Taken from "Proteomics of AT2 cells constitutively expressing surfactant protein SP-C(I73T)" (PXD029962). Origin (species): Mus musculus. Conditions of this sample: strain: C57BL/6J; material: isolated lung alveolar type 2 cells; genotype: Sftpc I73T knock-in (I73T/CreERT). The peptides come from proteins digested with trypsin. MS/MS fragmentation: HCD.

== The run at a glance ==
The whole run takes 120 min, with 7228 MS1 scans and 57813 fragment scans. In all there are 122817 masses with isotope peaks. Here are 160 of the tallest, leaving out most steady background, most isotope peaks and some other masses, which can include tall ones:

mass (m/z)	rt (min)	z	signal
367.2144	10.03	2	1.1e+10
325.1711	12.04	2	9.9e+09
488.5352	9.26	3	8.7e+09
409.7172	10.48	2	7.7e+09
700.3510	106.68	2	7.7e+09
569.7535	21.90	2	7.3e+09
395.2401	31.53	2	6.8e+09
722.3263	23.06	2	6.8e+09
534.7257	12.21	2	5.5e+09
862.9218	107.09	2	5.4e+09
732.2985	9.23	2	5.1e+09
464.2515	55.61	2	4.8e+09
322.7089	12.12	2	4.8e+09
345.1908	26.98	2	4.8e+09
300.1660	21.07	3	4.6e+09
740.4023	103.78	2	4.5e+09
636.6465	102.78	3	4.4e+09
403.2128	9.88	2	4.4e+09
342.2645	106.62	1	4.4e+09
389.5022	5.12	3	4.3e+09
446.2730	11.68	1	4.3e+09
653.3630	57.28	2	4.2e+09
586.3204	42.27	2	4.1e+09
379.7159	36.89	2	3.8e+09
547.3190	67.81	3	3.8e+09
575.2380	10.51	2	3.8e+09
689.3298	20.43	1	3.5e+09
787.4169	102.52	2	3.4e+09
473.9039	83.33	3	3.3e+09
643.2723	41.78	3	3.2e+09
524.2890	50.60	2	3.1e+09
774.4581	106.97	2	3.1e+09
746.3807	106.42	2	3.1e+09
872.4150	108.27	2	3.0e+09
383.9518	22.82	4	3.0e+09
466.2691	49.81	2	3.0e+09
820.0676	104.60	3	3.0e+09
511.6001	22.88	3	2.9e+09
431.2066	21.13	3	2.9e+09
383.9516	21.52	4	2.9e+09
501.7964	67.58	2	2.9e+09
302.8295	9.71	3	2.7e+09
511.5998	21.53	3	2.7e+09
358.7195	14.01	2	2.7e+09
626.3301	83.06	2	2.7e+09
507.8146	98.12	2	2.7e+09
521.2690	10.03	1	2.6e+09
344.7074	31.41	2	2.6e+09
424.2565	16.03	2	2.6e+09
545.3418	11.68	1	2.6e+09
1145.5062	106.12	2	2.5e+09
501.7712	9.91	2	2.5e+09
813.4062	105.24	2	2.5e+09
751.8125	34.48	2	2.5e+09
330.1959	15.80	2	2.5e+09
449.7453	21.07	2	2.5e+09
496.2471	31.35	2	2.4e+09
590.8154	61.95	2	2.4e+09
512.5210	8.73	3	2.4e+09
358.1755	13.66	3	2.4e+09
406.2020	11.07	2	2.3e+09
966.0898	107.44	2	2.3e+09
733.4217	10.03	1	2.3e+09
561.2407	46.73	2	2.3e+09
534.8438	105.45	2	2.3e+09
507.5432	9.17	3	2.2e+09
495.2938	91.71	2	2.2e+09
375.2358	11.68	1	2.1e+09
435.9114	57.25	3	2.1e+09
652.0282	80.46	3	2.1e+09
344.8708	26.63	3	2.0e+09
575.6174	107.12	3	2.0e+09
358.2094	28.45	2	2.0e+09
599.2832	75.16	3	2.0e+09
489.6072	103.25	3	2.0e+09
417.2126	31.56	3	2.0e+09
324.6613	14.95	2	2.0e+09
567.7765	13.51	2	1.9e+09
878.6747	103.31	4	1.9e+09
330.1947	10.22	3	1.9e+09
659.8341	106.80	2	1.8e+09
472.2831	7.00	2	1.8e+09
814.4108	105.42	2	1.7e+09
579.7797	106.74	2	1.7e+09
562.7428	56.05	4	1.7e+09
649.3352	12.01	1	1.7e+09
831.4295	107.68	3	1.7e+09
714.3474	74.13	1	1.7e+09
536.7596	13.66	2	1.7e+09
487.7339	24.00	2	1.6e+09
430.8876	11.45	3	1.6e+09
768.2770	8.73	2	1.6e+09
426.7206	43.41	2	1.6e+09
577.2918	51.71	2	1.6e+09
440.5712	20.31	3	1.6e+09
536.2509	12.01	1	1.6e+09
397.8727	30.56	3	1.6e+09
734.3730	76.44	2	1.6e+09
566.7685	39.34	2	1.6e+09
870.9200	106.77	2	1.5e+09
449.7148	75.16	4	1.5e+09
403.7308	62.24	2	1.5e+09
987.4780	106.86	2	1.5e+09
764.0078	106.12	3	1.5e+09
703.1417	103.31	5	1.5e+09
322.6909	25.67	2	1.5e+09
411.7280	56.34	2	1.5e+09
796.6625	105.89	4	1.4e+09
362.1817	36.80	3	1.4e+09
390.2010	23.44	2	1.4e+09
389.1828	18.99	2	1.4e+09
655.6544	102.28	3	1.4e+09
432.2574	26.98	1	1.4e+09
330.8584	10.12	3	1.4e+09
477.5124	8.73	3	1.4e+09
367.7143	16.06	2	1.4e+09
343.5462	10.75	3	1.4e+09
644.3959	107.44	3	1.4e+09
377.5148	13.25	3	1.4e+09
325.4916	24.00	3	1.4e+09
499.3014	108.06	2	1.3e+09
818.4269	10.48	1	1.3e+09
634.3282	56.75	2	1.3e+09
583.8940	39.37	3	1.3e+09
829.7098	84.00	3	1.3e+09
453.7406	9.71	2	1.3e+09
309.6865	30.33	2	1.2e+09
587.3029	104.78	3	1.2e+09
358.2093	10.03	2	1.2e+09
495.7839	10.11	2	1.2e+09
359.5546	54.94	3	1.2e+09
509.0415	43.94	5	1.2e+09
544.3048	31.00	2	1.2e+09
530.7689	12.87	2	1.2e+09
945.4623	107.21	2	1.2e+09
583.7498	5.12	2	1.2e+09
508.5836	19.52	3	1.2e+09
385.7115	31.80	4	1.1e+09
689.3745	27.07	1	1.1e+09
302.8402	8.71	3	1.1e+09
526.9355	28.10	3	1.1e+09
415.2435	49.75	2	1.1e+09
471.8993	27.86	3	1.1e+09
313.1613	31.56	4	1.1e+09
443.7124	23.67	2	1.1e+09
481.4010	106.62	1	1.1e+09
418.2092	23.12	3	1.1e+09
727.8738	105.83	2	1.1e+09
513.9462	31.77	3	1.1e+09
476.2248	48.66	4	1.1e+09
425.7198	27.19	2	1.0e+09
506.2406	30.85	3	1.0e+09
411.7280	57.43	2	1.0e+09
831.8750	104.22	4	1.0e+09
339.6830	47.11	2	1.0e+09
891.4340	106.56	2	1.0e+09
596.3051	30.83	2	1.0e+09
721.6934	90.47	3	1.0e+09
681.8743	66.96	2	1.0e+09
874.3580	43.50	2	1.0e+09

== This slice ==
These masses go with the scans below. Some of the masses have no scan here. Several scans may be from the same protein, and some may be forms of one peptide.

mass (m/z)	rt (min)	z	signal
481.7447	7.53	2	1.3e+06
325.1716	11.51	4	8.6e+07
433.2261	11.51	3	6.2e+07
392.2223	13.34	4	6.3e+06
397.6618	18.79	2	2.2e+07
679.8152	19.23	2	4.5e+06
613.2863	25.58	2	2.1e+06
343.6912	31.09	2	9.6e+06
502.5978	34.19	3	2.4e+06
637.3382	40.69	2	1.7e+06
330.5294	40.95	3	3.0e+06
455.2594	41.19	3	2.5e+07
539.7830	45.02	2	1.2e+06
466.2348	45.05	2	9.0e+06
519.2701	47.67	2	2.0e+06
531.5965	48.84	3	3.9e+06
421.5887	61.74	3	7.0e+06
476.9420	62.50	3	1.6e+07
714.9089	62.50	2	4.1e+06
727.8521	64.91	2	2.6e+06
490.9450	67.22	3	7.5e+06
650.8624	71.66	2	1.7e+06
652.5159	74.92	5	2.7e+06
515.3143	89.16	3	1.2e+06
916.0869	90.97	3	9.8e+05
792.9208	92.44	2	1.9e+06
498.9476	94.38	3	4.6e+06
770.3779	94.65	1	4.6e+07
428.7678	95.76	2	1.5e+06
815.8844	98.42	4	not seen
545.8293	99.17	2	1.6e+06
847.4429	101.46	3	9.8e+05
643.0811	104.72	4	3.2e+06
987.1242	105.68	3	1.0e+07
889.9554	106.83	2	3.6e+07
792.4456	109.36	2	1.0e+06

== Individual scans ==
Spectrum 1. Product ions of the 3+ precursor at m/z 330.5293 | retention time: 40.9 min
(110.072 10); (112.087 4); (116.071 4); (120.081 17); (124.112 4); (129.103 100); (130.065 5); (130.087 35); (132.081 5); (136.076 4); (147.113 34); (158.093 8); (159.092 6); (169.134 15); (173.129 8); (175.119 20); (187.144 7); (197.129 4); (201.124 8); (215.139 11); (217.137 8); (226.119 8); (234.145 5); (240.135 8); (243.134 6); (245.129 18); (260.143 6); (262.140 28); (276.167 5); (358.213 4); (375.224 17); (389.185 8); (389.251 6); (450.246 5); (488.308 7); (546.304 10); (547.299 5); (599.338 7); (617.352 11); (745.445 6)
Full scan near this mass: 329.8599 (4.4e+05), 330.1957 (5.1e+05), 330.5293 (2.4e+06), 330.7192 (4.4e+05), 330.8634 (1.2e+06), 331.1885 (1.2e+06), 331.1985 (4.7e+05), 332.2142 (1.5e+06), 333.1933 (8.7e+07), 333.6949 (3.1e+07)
Sequence: LMKEILDK
Assignment confidence: 99%
Fragment annotation:
129.103  y1-18
130.087  y1-17
147.113  y1
217.137  a2
245.129  b2
262.140  y2
375.224  y3
389.185  int MKE
488.308  y4
599.338  y5-18
617.352  y5
745.445  y6

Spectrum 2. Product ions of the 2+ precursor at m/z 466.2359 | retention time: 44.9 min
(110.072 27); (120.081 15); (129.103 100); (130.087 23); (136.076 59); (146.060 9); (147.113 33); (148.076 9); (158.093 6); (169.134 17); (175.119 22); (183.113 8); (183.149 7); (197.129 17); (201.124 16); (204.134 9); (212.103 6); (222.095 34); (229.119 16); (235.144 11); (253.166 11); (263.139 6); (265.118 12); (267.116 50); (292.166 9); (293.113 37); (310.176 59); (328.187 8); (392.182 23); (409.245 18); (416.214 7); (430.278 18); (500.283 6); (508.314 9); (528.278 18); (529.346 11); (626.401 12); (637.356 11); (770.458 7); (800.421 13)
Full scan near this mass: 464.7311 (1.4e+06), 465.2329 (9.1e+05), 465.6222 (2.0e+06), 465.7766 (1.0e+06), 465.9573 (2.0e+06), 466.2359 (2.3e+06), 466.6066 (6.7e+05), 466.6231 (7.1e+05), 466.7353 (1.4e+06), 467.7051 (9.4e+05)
Sequence: MYEVVYK
Assignment confidence: 99%
Fragment annotation:
129.103  y1-18
130.087  y1-17
136.076  imm(Y)
147.113  y1
267.116  a2
292.166  y2-18
310.176  y2
328.187  int EVV
392.182  int YEV
409.245  y3
508.314  y4
637.356  y5
800.421  y6
Looks chimeric with: LREELKPVALAR/3 at m/z 465.62, with y1 175.119, y4 430.278, b4 528.278, y5 529.346, y6 626.401

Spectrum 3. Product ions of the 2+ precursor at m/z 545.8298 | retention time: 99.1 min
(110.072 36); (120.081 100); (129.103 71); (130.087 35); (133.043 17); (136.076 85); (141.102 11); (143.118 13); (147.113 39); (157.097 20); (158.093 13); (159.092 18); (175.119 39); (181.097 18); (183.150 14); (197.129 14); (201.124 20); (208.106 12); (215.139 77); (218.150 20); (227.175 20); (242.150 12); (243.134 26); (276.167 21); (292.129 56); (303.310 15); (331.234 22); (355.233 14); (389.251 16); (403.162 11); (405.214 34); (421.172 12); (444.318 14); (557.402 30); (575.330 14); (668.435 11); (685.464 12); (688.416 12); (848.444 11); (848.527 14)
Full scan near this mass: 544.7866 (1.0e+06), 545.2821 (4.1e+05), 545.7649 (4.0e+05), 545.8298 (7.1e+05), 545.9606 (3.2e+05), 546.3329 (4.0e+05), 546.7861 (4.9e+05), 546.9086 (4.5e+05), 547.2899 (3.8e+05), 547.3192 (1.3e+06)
Sequence: LEYQLLLAK
Assignment confidence: 99%
Fragment annotation:
129.103  y1-18
130.087  y1-17
136.076  imm(Y)
147.113  y1
201.124  y2-17
215.139  a2
218.150  y2
243.134  b2
331.234  y3
355.233  int QLL
403.162  int EYQ-18
405.214  int YQL
421.172  int EYQ
444.318  y4
557.402  y5
668.435  y6-17
685.464  y6
848.527  y7

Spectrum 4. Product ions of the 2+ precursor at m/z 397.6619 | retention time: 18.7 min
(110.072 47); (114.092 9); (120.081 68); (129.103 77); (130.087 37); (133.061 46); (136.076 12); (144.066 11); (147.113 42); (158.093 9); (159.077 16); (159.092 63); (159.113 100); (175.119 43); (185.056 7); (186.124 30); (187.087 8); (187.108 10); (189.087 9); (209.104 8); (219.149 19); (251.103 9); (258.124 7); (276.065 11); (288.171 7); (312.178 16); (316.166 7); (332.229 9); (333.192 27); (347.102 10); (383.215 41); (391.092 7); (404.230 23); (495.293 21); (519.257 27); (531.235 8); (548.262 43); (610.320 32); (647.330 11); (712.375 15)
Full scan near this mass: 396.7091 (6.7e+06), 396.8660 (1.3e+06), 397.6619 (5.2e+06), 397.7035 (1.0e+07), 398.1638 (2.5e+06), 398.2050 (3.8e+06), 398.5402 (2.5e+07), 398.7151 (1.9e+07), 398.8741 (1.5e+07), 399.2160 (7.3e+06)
Sequence: no peptide assigned

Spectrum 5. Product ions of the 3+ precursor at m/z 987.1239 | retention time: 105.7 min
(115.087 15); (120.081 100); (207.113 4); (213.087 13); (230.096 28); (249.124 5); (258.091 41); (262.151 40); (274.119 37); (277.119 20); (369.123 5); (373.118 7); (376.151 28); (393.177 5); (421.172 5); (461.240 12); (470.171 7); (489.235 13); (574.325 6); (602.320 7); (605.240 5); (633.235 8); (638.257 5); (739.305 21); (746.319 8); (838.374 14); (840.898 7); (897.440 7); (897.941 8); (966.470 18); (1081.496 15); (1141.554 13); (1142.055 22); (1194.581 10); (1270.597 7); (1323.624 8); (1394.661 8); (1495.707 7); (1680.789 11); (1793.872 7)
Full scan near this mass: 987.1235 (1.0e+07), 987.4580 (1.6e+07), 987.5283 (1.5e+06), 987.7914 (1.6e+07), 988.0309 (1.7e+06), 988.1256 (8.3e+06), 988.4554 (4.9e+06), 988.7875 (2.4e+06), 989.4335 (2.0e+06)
Sequence: GSFEPC[Carbamidomethyl]PDYILGQTAEIDKVTC[Carbamidomethyl]TDSR
Assignment confidence: 99%
Fragment annotation:
120.081  imm(F)
213.087  int PD
230.096  int PC[Carbamidomethyl]-28
249.124  int FE-28
258.091  int PC[Carbamidomethyl]
262.151  y2
274.119  b3-18
277.119  int FE
373.118  int C[Carbamidomethyl]PD
376.151  int PDY
393.177  a4
421.172  b4
470.171  int PC[Carbamidomethyl]PD
489.235  int PDYI
602.320  int PDYIL
633.235  int PC[Carbamidomethyl]PDY
638.257  y5
739.305  y6
746.319  int PC[Carbamidomethyl]PDYI
838.374  y7
840.898  y15^2+
897.440  y16^2+
897.941  y16^2+ isotope
966.470  y8
1081.496  y9
1141.554  y20^2+
1142.055  y20^2+ isotope
1194.581  y10
1323.624  y11
1394.661  y12
1495.707  y13
1680.789  y15
1793.872  y16

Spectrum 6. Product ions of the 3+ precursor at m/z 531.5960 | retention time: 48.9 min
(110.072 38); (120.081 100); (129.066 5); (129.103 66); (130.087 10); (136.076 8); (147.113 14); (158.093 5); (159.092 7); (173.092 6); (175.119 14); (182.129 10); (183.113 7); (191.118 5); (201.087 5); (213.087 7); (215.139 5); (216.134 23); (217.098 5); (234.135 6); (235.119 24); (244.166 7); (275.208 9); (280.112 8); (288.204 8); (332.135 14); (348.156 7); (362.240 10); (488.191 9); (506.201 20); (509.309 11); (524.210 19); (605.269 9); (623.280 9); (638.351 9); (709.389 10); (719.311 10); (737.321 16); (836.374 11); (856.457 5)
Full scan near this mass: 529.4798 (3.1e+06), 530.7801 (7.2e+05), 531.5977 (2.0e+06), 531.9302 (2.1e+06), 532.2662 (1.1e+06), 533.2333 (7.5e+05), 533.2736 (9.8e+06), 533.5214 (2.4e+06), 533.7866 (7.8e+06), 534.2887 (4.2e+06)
Sequence: HPDSSVNFAEFSKK
Assignment confidence: 99%
Fragment annotation:
110.072  imm(H)
120.081  imm(F)
129.103  y1-18
130.087  y1-17
147.113  y1
173.092  int AE-28
201.087  int AE
213.087  int PD
216.134  int SK
235.119  b2
275.208  y2
332.135  b3-18
348.156  int FAE
362.240  y3
506.201  b5-18
509.309  y4
524.210  b5
605.269  b6-18
623.280  b6
638.351  y5
709.389  y6
719.311  b7-18
737.321  b7
856.457  y7

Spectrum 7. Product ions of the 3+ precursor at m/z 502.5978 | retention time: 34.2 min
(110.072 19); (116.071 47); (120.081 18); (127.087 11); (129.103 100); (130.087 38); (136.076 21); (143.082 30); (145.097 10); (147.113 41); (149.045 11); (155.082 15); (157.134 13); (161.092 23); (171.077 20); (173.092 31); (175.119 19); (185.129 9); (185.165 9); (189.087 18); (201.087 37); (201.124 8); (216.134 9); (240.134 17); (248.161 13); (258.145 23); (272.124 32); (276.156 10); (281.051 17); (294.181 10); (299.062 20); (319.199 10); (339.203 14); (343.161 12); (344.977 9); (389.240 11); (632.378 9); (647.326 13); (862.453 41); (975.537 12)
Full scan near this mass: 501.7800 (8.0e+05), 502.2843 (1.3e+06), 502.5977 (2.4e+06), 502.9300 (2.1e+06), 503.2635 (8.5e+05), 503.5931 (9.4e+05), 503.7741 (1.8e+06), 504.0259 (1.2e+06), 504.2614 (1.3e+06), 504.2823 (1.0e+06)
Sequence: STAEAAISKEELEK
Assignment confidence: 99%
Fragment annotation:
129.103  y1-18
130.087  y1-17
147.113  y1
161.092  a2
171.077  b2-18
189.087  b2
258.145  y2-18
272.124  int AEA
276.156  y2
343.161  int AEAA
389.240  y3
647.326  y5
862.453  y7
975.537  y8

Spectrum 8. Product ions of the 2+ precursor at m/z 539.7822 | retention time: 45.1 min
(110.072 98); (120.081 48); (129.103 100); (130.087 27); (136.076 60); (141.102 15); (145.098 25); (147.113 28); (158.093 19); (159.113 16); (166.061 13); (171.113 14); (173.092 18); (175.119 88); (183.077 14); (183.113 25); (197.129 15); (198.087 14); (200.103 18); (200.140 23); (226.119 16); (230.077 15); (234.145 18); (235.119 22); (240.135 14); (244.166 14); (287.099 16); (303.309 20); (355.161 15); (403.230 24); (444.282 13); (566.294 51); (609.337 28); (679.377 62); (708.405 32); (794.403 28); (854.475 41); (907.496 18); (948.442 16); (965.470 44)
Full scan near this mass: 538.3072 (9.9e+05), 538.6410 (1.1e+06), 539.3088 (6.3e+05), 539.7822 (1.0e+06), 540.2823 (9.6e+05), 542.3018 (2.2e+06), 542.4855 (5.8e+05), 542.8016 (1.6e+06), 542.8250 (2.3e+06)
Sequence: LGNDLYVER
Assignment confidence: 99%
Fragment annotation:
136.076  imm(Y)
158.093  y1-17
171.113  b2
175.119  y1
287.099  int GND
403.230  y3
566.294  y4
679.377  y5
794.403  y6
948.442  y8-17
965.470  y8

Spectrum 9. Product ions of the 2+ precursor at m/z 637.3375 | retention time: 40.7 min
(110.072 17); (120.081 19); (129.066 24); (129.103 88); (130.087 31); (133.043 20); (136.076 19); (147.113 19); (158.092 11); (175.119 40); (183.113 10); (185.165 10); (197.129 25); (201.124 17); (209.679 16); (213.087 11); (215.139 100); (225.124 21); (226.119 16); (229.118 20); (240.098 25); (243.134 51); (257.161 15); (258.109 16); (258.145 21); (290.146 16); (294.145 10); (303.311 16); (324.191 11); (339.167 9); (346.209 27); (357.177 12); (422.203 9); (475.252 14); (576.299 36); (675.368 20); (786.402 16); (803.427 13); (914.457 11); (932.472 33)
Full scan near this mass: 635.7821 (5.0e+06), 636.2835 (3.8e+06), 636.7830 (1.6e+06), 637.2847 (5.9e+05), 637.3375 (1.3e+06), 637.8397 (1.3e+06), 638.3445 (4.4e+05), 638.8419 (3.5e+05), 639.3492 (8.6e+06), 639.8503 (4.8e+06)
Sequence: ELVEQVTEAQK
Assignment confidence: 99%
Fragment annotation:
129.103  y1-18
130.087  y1-17
147.113  y1
183.113  int VT-18
201.124  int VT
215.139  a2
225.124  b2-18
229.118  int VE
240.098  int EQ-18
243.134  b2
257.161  y2-18
258.109  int EQ
258.145  y2-17
324.191  b3-18
339.167  int VEQ-18
346.209  y3
357.177  int VEQ
475.252  y4
576.299  y5
675.368  y6
786.402  y7-17
803.427  y7
914.457  y8-18
932.472  y8

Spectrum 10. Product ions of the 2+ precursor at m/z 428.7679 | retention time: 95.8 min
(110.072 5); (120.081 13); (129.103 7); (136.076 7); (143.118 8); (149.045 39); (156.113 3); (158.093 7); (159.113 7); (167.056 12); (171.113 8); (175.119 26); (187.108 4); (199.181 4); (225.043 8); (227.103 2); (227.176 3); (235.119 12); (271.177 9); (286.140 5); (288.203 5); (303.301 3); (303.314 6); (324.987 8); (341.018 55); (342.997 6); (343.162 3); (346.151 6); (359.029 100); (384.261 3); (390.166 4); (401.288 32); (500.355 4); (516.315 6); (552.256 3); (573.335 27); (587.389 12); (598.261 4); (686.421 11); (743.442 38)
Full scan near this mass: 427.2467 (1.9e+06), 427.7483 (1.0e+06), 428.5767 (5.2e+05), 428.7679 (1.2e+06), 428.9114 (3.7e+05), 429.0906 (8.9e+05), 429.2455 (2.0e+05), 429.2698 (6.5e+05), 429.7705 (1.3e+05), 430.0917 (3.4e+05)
Sequence: IGIGDIIR
Assignment confidence: 99%
Fragment annotation:
143.118  a2
158.093  y1-17
171.113  b2
175.119  y1
271.177  y2-17
286.140  int IGD
288.203  y2
343.162  int GIGD
384.261  y3-17
401.288  y3
516.315  y4
573.335  y5
686.421  y6
743.442  y7

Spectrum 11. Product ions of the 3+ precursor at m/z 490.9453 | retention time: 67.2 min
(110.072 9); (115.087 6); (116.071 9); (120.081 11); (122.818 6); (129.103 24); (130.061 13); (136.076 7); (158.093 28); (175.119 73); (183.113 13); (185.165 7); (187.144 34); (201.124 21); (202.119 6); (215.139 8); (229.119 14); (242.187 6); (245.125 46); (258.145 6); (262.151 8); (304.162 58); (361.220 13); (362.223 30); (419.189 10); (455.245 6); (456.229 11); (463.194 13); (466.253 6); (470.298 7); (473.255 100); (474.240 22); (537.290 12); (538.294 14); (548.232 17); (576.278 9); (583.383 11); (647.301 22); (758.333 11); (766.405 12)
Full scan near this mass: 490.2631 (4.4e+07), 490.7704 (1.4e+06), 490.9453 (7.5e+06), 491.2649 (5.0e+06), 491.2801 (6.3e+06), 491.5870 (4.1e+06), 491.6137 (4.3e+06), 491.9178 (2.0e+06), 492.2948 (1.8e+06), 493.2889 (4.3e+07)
Sequence: LKEVLLQVEDER
Assignment confidence: 99%
Fragment annotation:
158.093  y1-17
175.119  y1
242.187  b2
304.162  y2
419.189  y3
470.298  b4
548.232  y4
583.383  b5
647.301  y5
758.333  y6-17

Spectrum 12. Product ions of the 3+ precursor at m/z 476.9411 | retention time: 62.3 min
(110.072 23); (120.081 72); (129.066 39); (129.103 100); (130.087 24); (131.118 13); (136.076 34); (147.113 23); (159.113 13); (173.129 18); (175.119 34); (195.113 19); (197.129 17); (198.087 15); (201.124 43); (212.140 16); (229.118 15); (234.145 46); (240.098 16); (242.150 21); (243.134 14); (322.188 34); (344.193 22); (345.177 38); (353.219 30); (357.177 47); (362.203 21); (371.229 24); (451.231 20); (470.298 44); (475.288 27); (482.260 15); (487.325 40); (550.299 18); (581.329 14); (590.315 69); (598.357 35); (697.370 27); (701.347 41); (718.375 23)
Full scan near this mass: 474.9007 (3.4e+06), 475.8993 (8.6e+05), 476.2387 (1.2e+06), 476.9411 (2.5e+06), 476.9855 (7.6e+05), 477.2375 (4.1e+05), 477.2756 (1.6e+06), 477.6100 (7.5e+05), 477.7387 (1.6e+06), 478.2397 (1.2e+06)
Sequence: KLEVQLQDLQSK
Assignment confidence: 99%
Fragment annotation:
129.103  y1-18
130.087  y1-17
147.113  y1
201.124  int EV-28
229.118  int EV
234.145  y2
242.150  int QL
243.134  int LE
344.193  y3-18
345.177  y3-17
353.219  b3-18
357.177  int EVQ
362.203  y3
371.229  b3
470.298  b4
475.288  y4
581.329  b5-17
590.315  y5
598.357  b5
701.347  y6-17
718.375  y6

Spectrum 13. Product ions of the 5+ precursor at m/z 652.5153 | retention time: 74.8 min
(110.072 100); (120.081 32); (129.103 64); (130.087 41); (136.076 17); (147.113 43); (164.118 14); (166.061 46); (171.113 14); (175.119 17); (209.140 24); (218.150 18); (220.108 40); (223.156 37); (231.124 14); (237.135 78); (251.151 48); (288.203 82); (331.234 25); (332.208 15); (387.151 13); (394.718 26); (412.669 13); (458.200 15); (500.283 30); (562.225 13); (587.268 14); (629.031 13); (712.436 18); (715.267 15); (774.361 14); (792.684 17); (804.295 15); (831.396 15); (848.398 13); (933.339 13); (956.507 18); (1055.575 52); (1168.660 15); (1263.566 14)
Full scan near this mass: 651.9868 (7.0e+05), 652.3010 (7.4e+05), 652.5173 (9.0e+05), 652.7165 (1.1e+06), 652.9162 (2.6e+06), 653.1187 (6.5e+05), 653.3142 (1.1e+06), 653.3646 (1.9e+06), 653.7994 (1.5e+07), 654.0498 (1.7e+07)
Sequence: TPSSDVLVFDYTKHPSKPDPSGEC[Carbamidomethyl]NPDLR
Assignment confidence: 60%
Fragment annotation:
110.072  imm(H)
120.081  imm(F)
136.076  imm(Y)
171.113  a2
175.119  y1
288.203  y2
387.151  int PSSD
500.283  y4
587.268  b6
774.361  y6
Looks chimeric with: HLVDEPQNLIK/2 at m/z 653.36, with y1 147.113, b2 251.151, y6 712.436, y8 956.507, y9 1055.575, y10 1168.660

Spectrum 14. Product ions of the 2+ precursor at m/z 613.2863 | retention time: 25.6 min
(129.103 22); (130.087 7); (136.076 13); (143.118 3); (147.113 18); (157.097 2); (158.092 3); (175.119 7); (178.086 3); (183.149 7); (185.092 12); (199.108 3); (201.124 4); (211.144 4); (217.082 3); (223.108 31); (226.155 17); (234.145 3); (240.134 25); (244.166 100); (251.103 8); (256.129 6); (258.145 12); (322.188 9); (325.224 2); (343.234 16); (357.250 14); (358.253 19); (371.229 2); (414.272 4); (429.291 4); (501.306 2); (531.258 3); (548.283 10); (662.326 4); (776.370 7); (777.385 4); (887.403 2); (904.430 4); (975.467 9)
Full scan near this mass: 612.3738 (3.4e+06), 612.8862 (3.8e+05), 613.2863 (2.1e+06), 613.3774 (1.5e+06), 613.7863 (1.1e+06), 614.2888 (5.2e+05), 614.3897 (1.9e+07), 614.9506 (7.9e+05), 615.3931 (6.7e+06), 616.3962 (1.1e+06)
Sequence: SYAQNNPEFR
Assignment confidence: 99%
Fragment annotation:
136.076  imm(Y)
158.092  y1-17
175.119  y1
223.108  a2
251.103  b2
322.188  y2
531.258  y4-17
548.283  y4
662.326  y5
776.370  y6
887.403  y7-17
904.430  y7
975.467  y8

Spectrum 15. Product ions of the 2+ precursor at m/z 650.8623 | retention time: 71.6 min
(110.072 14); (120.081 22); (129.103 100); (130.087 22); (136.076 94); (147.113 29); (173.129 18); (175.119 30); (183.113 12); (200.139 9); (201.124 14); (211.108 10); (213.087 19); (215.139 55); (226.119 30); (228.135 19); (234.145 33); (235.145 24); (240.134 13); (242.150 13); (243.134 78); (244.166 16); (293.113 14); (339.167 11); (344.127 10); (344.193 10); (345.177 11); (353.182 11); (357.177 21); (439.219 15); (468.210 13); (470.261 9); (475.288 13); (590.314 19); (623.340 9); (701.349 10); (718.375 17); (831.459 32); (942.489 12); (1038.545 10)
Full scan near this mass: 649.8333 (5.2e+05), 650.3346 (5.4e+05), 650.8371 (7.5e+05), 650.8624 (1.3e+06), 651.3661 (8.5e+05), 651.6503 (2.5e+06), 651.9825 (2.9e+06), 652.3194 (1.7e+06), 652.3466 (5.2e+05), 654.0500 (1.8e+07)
Compared with scan 12, the neutral mass is about 128.09 Da lighter. The peaks in common include scan 12's y1, y2, y4, y5 and y6. Shifted by that mass: that scan's b3 to 243.134 (b2 here), b5 to 470.261 (b4 here).
Sequence: LEVQLQDLQSK
Assignment confidence: 99%
Fragment annotation:
129.103  y1-18
130.087  y1-17
147.113  y1
215.139  a2
234.145  y2
243.134  b2
339.167  int EVQ-18
344.193  y3-18
345.177  y3-17
357.177  int EVQ
470.261  b4
475.288  y4
590.314  y5
701.349  y6-17
718.375  y6
831.459  y7
942.489  y8-17

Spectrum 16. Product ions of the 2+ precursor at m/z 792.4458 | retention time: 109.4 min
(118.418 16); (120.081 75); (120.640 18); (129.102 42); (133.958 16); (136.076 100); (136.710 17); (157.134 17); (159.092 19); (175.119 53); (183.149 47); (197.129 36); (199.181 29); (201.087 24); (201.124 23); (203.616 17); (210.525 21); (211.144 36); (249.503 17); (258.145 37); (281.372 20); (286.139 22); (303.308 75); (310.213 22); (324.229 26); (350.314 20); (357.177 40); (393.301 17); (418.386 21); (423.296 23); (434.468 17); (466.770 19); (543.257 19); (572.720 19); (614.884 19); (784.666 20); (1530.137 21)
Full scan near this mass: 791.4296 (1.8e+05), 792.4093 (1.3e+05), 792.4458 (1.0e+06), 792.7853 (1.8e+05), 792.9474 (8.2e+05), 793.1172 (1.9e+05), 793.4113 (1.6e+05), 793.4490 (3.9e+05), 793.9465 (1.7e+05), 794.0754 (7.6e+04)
Sequence: no peptide assigned

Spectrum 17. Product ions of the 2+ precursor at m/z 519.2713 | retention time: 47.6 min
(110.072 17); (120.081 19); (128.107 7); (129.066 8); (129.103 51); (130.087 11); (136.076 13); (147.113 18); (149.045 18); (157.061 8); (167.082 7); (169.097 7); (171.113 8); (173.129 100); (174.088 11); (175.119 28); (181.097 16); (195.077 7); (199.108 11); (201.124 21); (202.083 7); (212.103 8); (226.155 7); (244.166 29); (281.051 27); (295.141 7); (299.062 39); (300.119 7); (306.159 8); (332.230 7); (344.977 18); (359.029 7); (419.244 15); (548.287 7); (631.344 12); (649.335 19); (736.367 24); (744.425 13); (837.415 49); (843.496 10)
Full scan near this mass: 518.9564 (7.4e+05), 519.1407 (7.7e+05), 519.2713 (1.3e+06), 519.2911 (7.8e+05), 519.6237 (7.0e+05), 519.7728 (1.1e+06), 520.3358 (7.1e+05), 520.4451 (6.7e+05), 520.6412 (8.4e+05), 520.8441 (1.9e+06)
Sequence: SLTSTEIMR
Assignment confidence: 99%
Fragment annotation:
173.129  a2
175.119  y1
201.124  b2
306.159  y2
419.244  y3
548.287  y4
649.335  y5
736.367  y6
837.415  y7

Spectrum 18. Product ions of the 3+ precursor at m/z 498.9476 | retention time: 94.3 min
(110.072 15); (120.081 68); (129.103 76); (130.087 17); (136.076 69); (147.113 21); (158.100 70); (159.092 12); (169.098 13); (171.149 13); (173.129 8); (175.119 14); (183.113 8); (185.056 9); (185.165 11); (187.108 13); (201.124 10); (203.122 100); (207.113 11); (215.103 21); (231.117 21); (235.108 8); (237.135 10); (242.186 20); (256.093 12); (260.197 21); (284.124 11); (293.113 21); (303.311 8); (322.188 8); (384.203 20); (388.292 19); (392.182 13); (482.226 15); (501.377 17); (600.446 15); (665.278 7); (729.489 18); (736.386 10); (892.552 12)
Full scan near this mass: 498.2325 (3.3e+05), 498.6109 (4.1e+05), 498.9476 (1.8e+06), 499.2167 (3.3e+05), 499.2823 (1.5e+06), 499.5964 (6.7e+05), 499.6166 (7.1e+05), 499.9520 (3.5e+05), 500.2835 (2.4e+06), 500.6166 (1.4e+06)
Sequence: MVVDSAYEVIKLK
Assignment confidence: 99%
Fragment annotation:
129.103  y1-18
130.087  y1-17
136.076  imm(Y)
147.113  y1
203.122  a2
231.117  b2
242.186  y2-18
260.197  y2
388.292  y3
392.182  int YEV
501.377  y4
600.446  y5
729.489  y6
892.552  y7

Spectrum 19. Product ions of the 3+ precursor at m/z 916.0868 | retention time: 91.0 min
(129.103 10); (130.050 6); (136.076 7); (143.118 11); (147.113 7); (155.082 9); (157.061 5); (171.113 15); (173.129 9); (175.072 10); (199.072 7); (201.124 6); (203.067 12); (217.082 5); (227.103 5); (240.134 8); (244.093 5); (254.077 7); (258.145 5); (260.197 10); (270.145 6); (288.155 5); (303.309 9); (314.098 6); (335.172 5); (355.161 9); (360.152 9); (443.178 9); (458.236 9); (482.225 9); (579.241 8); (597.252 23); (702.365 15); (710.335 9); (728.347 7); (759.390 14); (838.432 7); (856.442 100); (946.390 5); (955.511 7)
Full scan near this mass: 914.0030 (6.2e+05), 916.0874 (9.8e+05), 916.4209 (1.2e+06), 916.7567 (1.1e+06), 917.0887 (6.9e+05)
Sequence: ASNSPEQSSC[Carbamidomethyl]LEGLDSEVPGPTEDLK
Assignment confidence: 90%
Fragment annotation:
129.103  y1-18
147.113  y1
260.197  y2
355.161  int PEQ
360.152  b4
443.178  int PTED
482.225  int PGPTE
597.252  int PGPTED
702.365  y6
759.390  y7
838.432  y8-18
856.442  y8
955.511  y9

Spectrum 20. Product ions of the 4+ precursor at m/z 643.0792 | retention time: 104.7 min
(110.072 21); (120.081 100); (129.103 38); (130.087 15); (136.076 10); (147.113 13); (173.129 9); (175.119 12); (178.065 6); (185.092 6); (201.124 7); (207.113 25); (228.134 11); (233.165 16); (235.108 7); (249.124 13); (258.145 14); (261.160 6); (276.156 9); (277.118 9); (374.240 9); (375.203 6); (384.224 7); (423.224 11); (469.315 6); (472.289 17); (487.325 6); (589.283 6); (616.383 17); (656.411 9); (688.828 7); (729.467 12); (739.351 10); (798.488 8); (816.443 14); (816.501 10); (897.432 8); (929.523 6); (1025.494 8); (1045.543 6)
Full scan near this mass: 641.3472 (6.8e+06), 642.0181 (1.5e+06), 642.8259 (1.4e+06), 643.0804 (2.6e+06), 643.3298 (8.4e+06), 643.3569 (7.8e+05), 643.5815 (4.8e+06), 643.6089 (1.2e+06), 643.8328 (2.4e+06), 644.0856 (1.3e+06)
Sequence: KLFIGGLSFETTDDSLREHFEK
Assignment confidence: 90%
Fragment annotation:
110.072  imm(H)
120.081  imm(F)
129.103  y1-18
130.087  y1-17
147.113  y1
173.129  int LS-28
201.124  int LS
207.113  int SF-28
228.134  int IGG
233.165  int LF-28
235.108  int SF
249.124  int FE-28
258.145  y2-18
261.160  int LF
276.156  y2
277.118  int FE
375.203  int FIGG
423.224  y3
616.383  b6
688.828  y11^2+
729.467  b7
739.351  y12^2+
798.488  b8-18
816.501  b8
1045.543  y8

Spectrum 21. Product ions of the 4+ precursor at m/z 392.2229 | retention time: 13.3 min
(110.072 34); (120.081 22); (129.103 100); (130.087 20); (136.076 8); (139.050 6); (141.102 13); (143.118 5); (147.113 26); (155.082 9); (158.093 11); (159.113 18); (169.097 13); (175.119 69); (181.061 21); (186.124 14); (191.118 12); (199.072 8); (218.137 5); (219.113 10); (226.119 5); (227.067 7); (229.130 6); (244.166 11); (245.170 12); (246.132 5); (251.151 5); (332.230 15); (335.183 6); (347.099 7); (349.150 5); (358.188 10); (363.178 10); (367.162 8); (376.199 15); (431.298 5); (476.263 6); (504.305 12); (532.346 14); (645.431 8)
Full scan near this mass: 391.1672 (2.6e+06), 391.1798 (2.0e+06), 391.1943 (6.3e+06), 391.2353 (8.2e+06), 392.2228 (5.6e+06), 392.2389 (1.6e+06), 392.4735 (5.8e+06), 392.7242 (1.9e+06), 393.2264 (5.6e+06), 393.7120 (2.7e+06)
Sequence: EDSVKPGAHLTVK[Carbamidomethyl]K
Assignment confidence: 40%
Fragment annotation:
110.072  imm(H)
129.103  y1-18
130.087  y1-17
147.113  y1
226.119  int PGA
227.067  b2-18
332.230  y2
363.178  int PGAH
431.298  y3
476.263  int PGAHL
504.305  y9^2+
532.346  y4
645.431  y5

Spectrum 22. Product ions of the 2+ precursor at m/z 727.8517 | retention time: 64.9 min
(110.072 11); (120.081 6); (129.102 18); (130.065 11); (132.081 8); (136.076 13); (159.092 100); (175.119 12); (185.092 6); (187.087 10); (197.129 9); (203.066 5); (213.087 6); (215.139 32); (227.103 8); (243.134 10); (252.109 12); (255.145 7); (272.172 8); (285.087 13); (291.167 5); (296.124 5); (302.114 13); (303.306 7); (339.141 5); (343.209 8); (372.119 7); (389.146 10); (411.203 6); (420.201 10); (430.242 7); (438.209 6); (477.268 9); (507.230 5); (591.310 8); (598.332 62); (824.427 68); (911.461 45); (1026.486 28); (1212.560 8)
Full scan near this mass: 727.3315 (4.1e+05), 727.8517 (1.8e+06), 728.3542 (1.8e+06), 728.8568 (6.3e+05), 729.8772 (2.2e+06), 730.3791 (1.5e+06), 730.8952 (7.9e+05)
Sequence: ELWDSPEPASAPR
Assignment confidence: 99%
Fragment annotation:
159.092  imm(W)
175.119  y1
185.092  int SP
203.066  int DS
215.139  a2
227.103  int PE
243.134  b2
255.145  y2-17
272.172  y2
302.114  int WD
343.209  y3
389.146  int WDS
411.203  b3-18
430.242  y4
598.332  y6
824.427  y8
911.461  y9
1026.486  y10
1212.560  y11

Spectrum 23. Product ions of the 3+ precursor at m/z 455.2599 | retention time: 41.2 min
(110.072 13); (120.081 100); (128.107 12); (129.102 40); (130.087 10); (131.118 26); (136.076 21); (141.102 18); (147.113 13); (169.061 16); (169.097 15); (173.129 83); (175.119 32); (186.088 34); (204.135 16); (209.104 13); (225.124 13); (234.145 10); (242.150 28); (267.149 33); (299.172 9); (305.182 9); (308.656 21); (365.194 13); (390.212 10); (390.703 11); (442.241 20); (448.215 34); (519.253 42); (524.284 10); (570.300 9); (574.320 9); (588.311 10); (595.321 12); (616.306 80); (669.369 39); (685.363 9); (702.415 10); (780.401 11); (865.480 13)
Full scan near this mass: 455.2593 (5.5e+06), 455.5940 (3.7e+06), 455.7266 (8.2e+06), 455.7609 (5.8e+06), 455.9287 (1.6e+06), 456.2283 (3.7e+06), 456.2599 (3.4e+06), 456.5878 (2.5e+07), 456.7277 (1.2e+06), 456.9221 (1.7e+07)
Sequence: TVGQLYKEQLGK
Assignment confidence: 99%
Fragment annotation:
129.102  y1-18
130.087  y1-17
136.076  imm(Y)
147.113  y1
173.129  a2
204.135  y2
299.172  int GQL
574.320  y5
702.415  y6
865.480  y7

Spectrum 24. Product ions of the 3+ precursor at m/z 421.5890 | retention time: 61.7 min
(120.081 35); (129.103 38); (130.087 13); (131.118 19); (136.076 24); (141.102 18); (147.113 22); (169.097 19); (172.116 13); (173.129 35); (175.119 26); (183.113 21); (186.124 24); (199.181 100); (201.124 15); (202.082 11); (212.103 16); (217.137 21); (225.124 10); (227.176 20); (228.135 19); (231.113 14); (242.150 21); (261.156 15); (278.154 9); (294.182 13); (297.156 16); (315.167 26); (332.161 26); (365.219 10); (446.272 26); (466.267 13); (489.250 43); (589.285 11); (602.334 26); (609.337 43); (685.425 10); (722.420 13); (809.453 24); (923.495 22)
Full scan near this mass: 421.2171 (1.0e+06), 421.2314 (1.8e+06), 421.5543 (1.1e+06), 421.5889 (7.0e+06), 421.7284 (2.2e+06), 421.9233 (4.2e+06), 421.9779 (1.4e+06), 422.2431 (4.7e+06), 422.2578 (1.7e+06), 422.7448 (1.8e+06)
Sequence: LIINSLYK[Carbamidomethyl]NK
Assignment confidence: 90%
Fragment annotation:
129.103  y1-18
130.087  y1-17
136.076  imm(Y)
147.113  y1
199.181  a2
227.176  b2
261.156  y2
297.156  int INS-18
315.167  int INS
446.272  y3
609.337  y4
722.420  y5
809.453  y6
923.495  y7

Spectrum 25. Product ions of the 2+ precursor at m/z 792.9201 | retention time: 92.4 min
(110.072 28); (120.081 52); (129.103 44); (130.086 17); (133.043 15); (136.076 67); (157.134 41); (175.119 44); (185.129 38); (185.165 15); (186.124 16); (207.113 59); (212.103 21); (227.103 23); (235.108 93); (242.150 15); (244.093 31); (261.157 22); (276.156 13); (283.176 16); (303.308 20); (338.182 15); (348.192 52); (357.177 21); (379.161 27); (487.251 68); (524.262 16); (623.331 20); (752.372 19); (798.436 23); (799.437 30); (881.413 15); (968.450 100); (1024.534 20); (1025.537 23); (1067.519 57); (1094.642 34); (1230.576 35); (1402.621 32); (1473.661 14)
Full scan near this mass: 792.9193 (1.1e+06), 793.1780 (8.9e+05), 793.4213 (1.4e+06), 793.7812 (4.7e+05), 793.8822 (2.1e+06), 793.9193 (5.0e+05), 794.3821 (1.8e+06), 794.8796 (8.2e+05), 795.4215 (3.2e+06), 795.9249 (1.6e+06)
Sequence: SFLVNPEPLTPENK
Assignment confidence: 90%
Fragment annotation:
120.081  imm(F)
129.103  y1-18
130.086  y1-17
207.113  a2
235.108  b2
261.157  y2
348.192  b3
487.251  y4
798.436  y7
1024.534  y9
1025.537  y9 isotope
Looks chimeric with: IAGDYVSEEVWYR/2 at m/z 793.88, with y1 175.119, b2 185.129, b3 242.150, y2 338.182, b4 357.177, y3 524.262, y4 623.331, y5 752.372, y6 881.413, y7 968.450, y8 1067.519, y9 1230.576, y11 1402.621, y12 1473.661

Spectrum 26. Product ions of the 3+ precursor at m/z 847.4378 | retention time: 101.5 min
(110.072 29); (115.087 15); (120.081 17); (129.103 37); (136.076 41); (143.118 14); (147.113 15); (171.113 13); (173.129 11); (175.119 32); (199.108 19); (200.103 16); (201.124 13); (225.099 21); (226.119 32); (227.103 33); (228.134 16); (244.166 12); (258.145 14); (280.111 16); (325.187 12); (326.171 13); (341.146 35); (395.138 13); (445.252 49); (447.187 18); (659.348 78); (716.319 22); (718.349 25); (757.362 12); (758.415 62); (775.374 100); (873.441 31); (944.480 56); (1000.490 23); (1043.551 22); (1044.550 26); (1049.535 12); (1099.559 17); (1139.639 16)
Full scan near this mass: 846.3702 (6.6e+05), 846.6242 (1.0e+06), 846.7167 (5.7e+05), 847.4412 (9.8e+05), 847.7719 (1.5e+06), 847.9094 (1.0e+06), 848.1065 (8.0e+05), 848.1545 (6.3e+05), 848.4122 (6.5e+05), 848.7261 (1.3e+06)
Sequence: FTFHLEPQVQAAQVADVPATSQR
Assignment confidence: 90%
Fragment annotation:
110.072  imm(H)
120.081  imm(F)
143.118  int VA-28
171.113  int VA
175.119  y1
199.108  int EP-28
200.103  int QA
226.119  int PQ
227.103  int EP
228.134  int QV
325.187  int PQV
659.348  y6
757.362  b6-18
758.415  y7
775.374  b6
873.441  y8
944.480  y9
1000.490  b8
1043.551  y10
1044.550  y10 isotope
1099.559  b9

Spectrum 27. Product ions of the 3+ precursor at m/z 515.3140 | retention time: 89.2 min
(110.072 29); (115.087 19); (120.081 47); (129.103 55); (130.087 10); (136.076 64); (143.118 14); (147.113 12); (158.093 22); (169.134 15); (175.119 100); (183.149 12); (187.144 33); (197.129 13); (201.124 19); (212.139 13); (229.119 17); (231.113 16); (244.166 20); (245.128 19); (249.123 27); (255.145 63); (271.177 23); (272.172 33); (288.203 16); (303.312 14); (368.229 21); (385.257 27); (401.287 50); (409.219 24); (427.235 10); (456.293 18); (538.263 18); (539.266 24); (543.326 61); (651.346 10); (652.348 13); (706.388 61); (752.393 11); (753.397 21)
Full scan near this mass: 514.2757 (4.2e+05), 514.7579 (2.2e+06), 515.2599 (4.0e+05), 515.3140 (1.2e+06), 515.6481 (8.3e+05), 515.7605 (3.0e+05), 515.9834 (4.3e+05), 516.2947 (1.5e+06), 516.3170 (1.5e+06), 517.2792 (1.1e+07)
Sequence: IKIPVTSVYSAPLR
Assignment confidence: 90%
Fragment annotation:
136.076  imm(Y)
158.093  y1-17
169.134  b3-18^2+
175.119  y1
271.177  y2-17
288.203  y2
368.229  y3-17
385.257  y3
456.293  y4
543.326  y5
706.388  y6
Looks chimeric with: EFTLEFSR/2 at m/z 514.76, with y3 409.219, y4 538.263, y5 651.346, y6 752.393

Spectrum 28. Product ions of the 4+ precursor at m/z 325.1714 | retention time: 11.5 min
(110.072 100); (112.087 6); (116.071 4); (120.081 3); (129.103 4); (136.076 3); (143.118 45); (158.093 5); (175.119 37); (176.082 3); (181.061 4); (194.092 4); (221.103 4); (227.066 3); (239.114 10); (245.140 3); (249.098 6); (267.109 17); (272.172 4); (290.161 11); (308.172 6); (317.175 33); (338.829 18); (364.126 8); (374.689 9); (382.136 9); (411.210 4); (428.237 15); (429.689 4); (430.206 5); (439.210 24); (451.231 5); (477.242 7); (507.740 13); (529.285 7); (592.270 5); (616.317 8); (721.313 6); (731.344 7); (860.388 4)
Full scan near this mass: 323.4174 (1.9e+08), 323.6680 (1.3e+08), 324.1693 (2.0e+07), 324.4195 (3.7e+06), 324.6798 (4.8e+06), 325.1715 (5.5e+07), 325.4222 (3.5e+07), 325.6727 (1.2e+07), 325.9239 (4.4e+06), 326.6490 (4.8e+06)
Sequence: LGIHEDSTNRR
Assignment confidence: 99%
Fragment annotation:
110.072  imm(H)
112.087  imm(R-17)
143.118  a2
158.093  y1-17
175.119  y1
239.114  int HE-28
249.098  int HE-18
267.109  int HE
308.172  y5-18^2+
317.175  y5^2+
338.829  y8^3+
364.126  int HED-18
374.689  y6^2+
382.136  int HED
428.237  y3-17
430.206  y7-18^2+
439.210  y7^2+
507.740  y8^2+
529.285  y4-17
616.317  y5-17
731.344  y6-17
860.388  y7-17

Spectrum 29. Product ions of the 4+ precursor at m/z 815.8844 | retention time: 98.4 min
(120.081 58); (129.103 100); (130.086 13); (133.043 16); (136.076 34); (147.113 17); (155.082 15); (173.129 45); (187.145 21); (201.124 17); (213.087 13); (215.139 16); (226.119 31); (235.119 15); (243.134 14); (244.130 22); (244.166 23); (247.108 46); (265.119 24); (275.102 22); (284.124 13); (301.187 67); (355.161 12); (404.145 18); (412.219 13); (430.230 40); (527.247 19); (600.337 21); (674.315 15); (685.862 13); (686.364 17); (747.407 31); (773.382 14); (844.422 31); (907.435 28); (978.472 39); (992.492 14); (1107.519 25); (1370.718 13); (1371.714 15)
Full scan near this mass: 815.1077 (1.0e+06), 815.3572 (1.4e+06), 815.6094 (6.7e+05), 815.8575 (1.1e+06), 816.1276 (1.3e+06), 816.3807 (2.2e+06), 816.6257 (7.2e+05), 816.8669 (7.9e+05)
Sequence: ASNSPEQSSC[Carbamidomethyl]LEGLDSEVPGPTEDLKTDLGK
Assignment confidence: 60%
Fragment annotation:
129.103  y1-18
130.086  y1-17
133.043  imm(C(cam))
147.113  y1
685.862  y13^2+
686.364  y13^2+ isotope
1370.718  y13
1371.714  y13 isotope

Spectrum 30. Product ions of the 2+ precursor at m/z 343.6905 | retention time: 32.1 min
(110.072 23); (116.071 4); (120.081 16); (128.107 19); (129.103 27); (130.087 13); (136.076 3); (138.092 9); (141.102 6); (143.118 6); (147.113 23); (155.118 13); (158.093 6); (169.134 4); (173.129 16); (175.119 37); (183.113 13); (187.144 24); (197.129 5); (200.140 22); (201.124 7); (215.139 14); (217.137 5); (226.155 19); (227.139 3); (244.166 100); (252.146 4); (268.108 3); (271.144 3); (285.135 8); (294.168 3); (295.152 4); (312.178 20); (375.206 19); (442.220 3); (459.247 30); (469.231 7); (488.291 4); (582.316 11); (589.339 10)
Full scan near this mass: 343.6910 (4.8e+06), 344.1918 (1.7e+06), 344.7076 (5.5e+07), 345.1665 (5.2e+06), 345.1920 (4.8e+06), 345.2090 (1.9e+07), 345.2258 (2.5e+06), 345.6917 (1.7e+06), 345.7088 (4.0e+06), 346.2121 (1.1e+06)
Sequence: not identified

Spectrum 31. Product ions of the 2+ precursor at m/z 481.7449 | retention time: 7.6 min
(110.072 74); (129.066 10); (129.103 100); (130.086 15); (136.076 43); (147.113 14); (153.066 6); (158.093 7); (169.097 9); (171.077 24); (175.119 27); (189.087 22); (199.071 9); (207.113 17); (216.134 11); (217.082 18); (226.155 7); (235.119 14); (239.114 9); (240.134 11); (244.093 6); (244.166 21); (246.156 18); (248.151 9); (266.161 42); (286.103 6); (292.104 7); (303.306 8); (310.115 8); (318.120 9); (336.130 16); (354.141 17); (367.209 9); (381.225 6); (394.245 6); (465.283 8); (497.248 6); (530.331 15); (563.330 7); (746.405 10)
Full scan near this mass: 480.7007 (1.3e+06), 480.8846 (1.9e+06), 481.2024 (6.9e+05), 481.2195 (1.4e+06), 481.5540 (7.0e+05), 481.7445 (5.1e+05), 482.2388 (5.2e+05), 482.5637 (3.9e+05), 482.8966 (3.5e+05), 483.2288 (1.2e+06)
Sequence: TDSEASKPK
Assignment confidence: 99%
Fragment annotation:
129.103  y1-18
130.086  y1-17
147.113  y1
189.087  a2
199.071  b2-18
217.082  b2
226.155  y2-18
244.166  y2
286.103  b3-18
530.331  y5
746.405  y7

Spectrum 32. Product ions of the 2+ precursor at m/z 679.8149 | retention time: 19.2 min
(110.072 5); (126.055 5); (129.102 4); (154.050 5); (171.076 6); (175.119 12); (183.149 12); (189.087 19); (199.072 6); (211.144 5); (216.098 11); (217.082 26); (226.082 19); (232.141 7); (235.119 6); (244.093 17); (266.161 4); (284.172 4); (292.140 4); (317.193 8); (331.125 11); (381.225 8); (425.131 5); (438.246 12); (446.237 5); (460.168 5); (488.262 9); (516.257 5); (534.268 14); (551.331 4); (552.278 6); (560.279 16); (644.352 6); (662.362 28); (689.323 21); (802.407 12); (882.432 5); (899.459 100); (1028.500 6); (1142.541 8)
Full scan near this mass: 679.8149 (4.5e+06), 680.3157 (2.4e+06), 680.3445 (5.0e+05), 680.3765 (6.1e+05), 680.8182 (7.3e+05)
Sequence: SENEPIENEAAR
Assignment confidence: 99%
Fragment annotation:
175.119  y1
183.149  int PI-28
189.087  a2
199.072  b2-18
211.144  int PI
216.098  int EN-28
217.082  b2
226.082  int EN-18
244.093  int EN
317.193  y3
331.125  b3
446.237  y4
460.168  b4
560.279  y5
689.323  y6
802.407  y7
882.432  y8-17
899.459  y8
1028.500  y9
1142.541  y10

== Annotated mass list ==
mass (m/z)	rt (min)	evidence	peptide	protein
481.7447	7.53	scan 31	TDSEASKPK	Sltm
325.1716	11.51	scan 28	LGIHEDSTNRR	Hsp90ab1
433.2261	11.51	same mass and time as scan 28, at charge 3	LGIHEDSTNRR	Hsp90ab1
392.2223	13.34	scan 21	EDSVKPGAHLTVK[Carbamidomethyl]K (only a guess)	Hnrnpa3, if the peptide is right
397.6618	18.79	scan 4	unassigned	-
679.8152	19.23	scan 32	SENEPIENEAAR	Suclg2
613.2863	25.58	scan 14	SYAQNNPEFR	Dzank1
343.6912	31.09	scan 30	unassigned	-
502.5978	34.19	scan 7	STAEAAISKEELEK	Dnai4
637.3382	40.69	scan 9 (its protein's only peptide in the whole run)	ELVEQVTEAQK	Cfap99 (rests on one peptide)
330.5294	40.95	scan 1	LMKEILDK	Hsp90ab1
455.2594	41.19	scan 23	TVGQLYKEQLGK	Myh11
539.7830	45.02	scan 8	LGNDLYVER	Dnai4
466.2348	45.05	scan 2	MYEVVYK	Pcyox1
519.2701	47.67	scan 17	SLTSTEIMR	Dzank1
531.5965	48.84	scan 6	HPDSSVNFAEFSKK	Hmgb2
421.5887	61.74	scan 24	LIINSLYK[Carbamidomethyl]NK	Hsp90b1
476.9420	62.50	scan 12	KLEVQLQDLQSK	Myh11
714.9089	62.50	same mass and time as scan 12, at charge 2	KLEVQLQDLQSK	Myh11
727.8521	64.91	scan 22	ELWDSPEPASAPR	Fhod1
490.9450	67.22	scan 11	LKEVLLQVEDER	Myh11
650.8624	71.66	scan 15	LEVQLQDLQSK	Myh11
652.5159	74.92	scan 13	TPSSDVLVFDYTKHPSKPDPSGEC[Carbamidomethyl]NPDLR (uncertain)	Rbbp4, if the peptide is right
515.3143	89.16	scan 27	IKIPVTSVYSAPLR	Samd9l
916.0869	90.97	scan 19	ASNSPEQSSC[Carbamidomethyl]LEGLDSEVPGPTEDLK	Lrrfip1
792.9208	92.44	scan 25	SFLVNPEPLTPENK	Dzank1
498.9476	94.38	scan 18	MVVDSAYEVIKLK	Ldhb
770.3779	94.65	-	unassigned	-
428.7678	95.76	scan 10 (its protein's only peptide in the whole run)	IGIGDIIR	Stn1 (rests on one peptide)
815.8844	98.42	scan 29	ASNSPEQSSC[Carbamidomethyl]LEGLDSEVPGPTEDLKTDLGK (uncertain)	Lrrfip1, if the peptide is right
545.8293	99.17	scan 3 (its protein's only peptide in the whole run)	LEYQLLLAK	Bbs7 (rests on one peptide)
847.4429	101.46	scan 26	FTFHLEPQVQAAQVADVPATSQR	Ccdc22
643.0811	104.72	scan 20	KLFIGGLSFETTDDSLREHFEK	Hnrnpa3
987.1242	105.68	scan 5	GSFEPC[Carbamidomethyl]PDYILGQTAEIDKVTC[Carbamidomethyl]TDSR	Lrrfip1
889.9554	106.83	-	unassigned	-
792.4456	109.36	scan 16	unassigned	-

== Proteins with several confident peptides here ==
- Scans 1 and 28: 2 peptides of Heat shock protein HSP 90-beta (Hsp90ab1, P11499). These scans cover residues 439-449 and 566-573 of its 724 residues.
- Scans 5 and 19: 2 peptides of Leucine-rich repeat flightless-interacting protein 1 (Lrrfip1, Q3UZ39). These scans cover residues 345-370 and 376-401 of its 729 residues. Scan 29 may belong here too.
- Scans 7 and 8: 2 peptides of Dynein axonemal intermediate chain 4 (Dnai4, E9PYY5). These scans cover residues 181-194 and 241-249 of its 807 residues.
- Scans 11, 12, 15 and 23: 4 peptides of Myosin-11 (Myh11, O08638). These scans cover residues 652-663, 1256-1267 and 1851-1862 of its 1972 residues.
- Scans 14, 17 and 25: 3 peptides of Double zinc ribbon and ankyrin repeat-containing protein 1 (Dzank1, Q8C008). These scans cover residues 212-220, 519-528 and 620-633 of its 778 residues.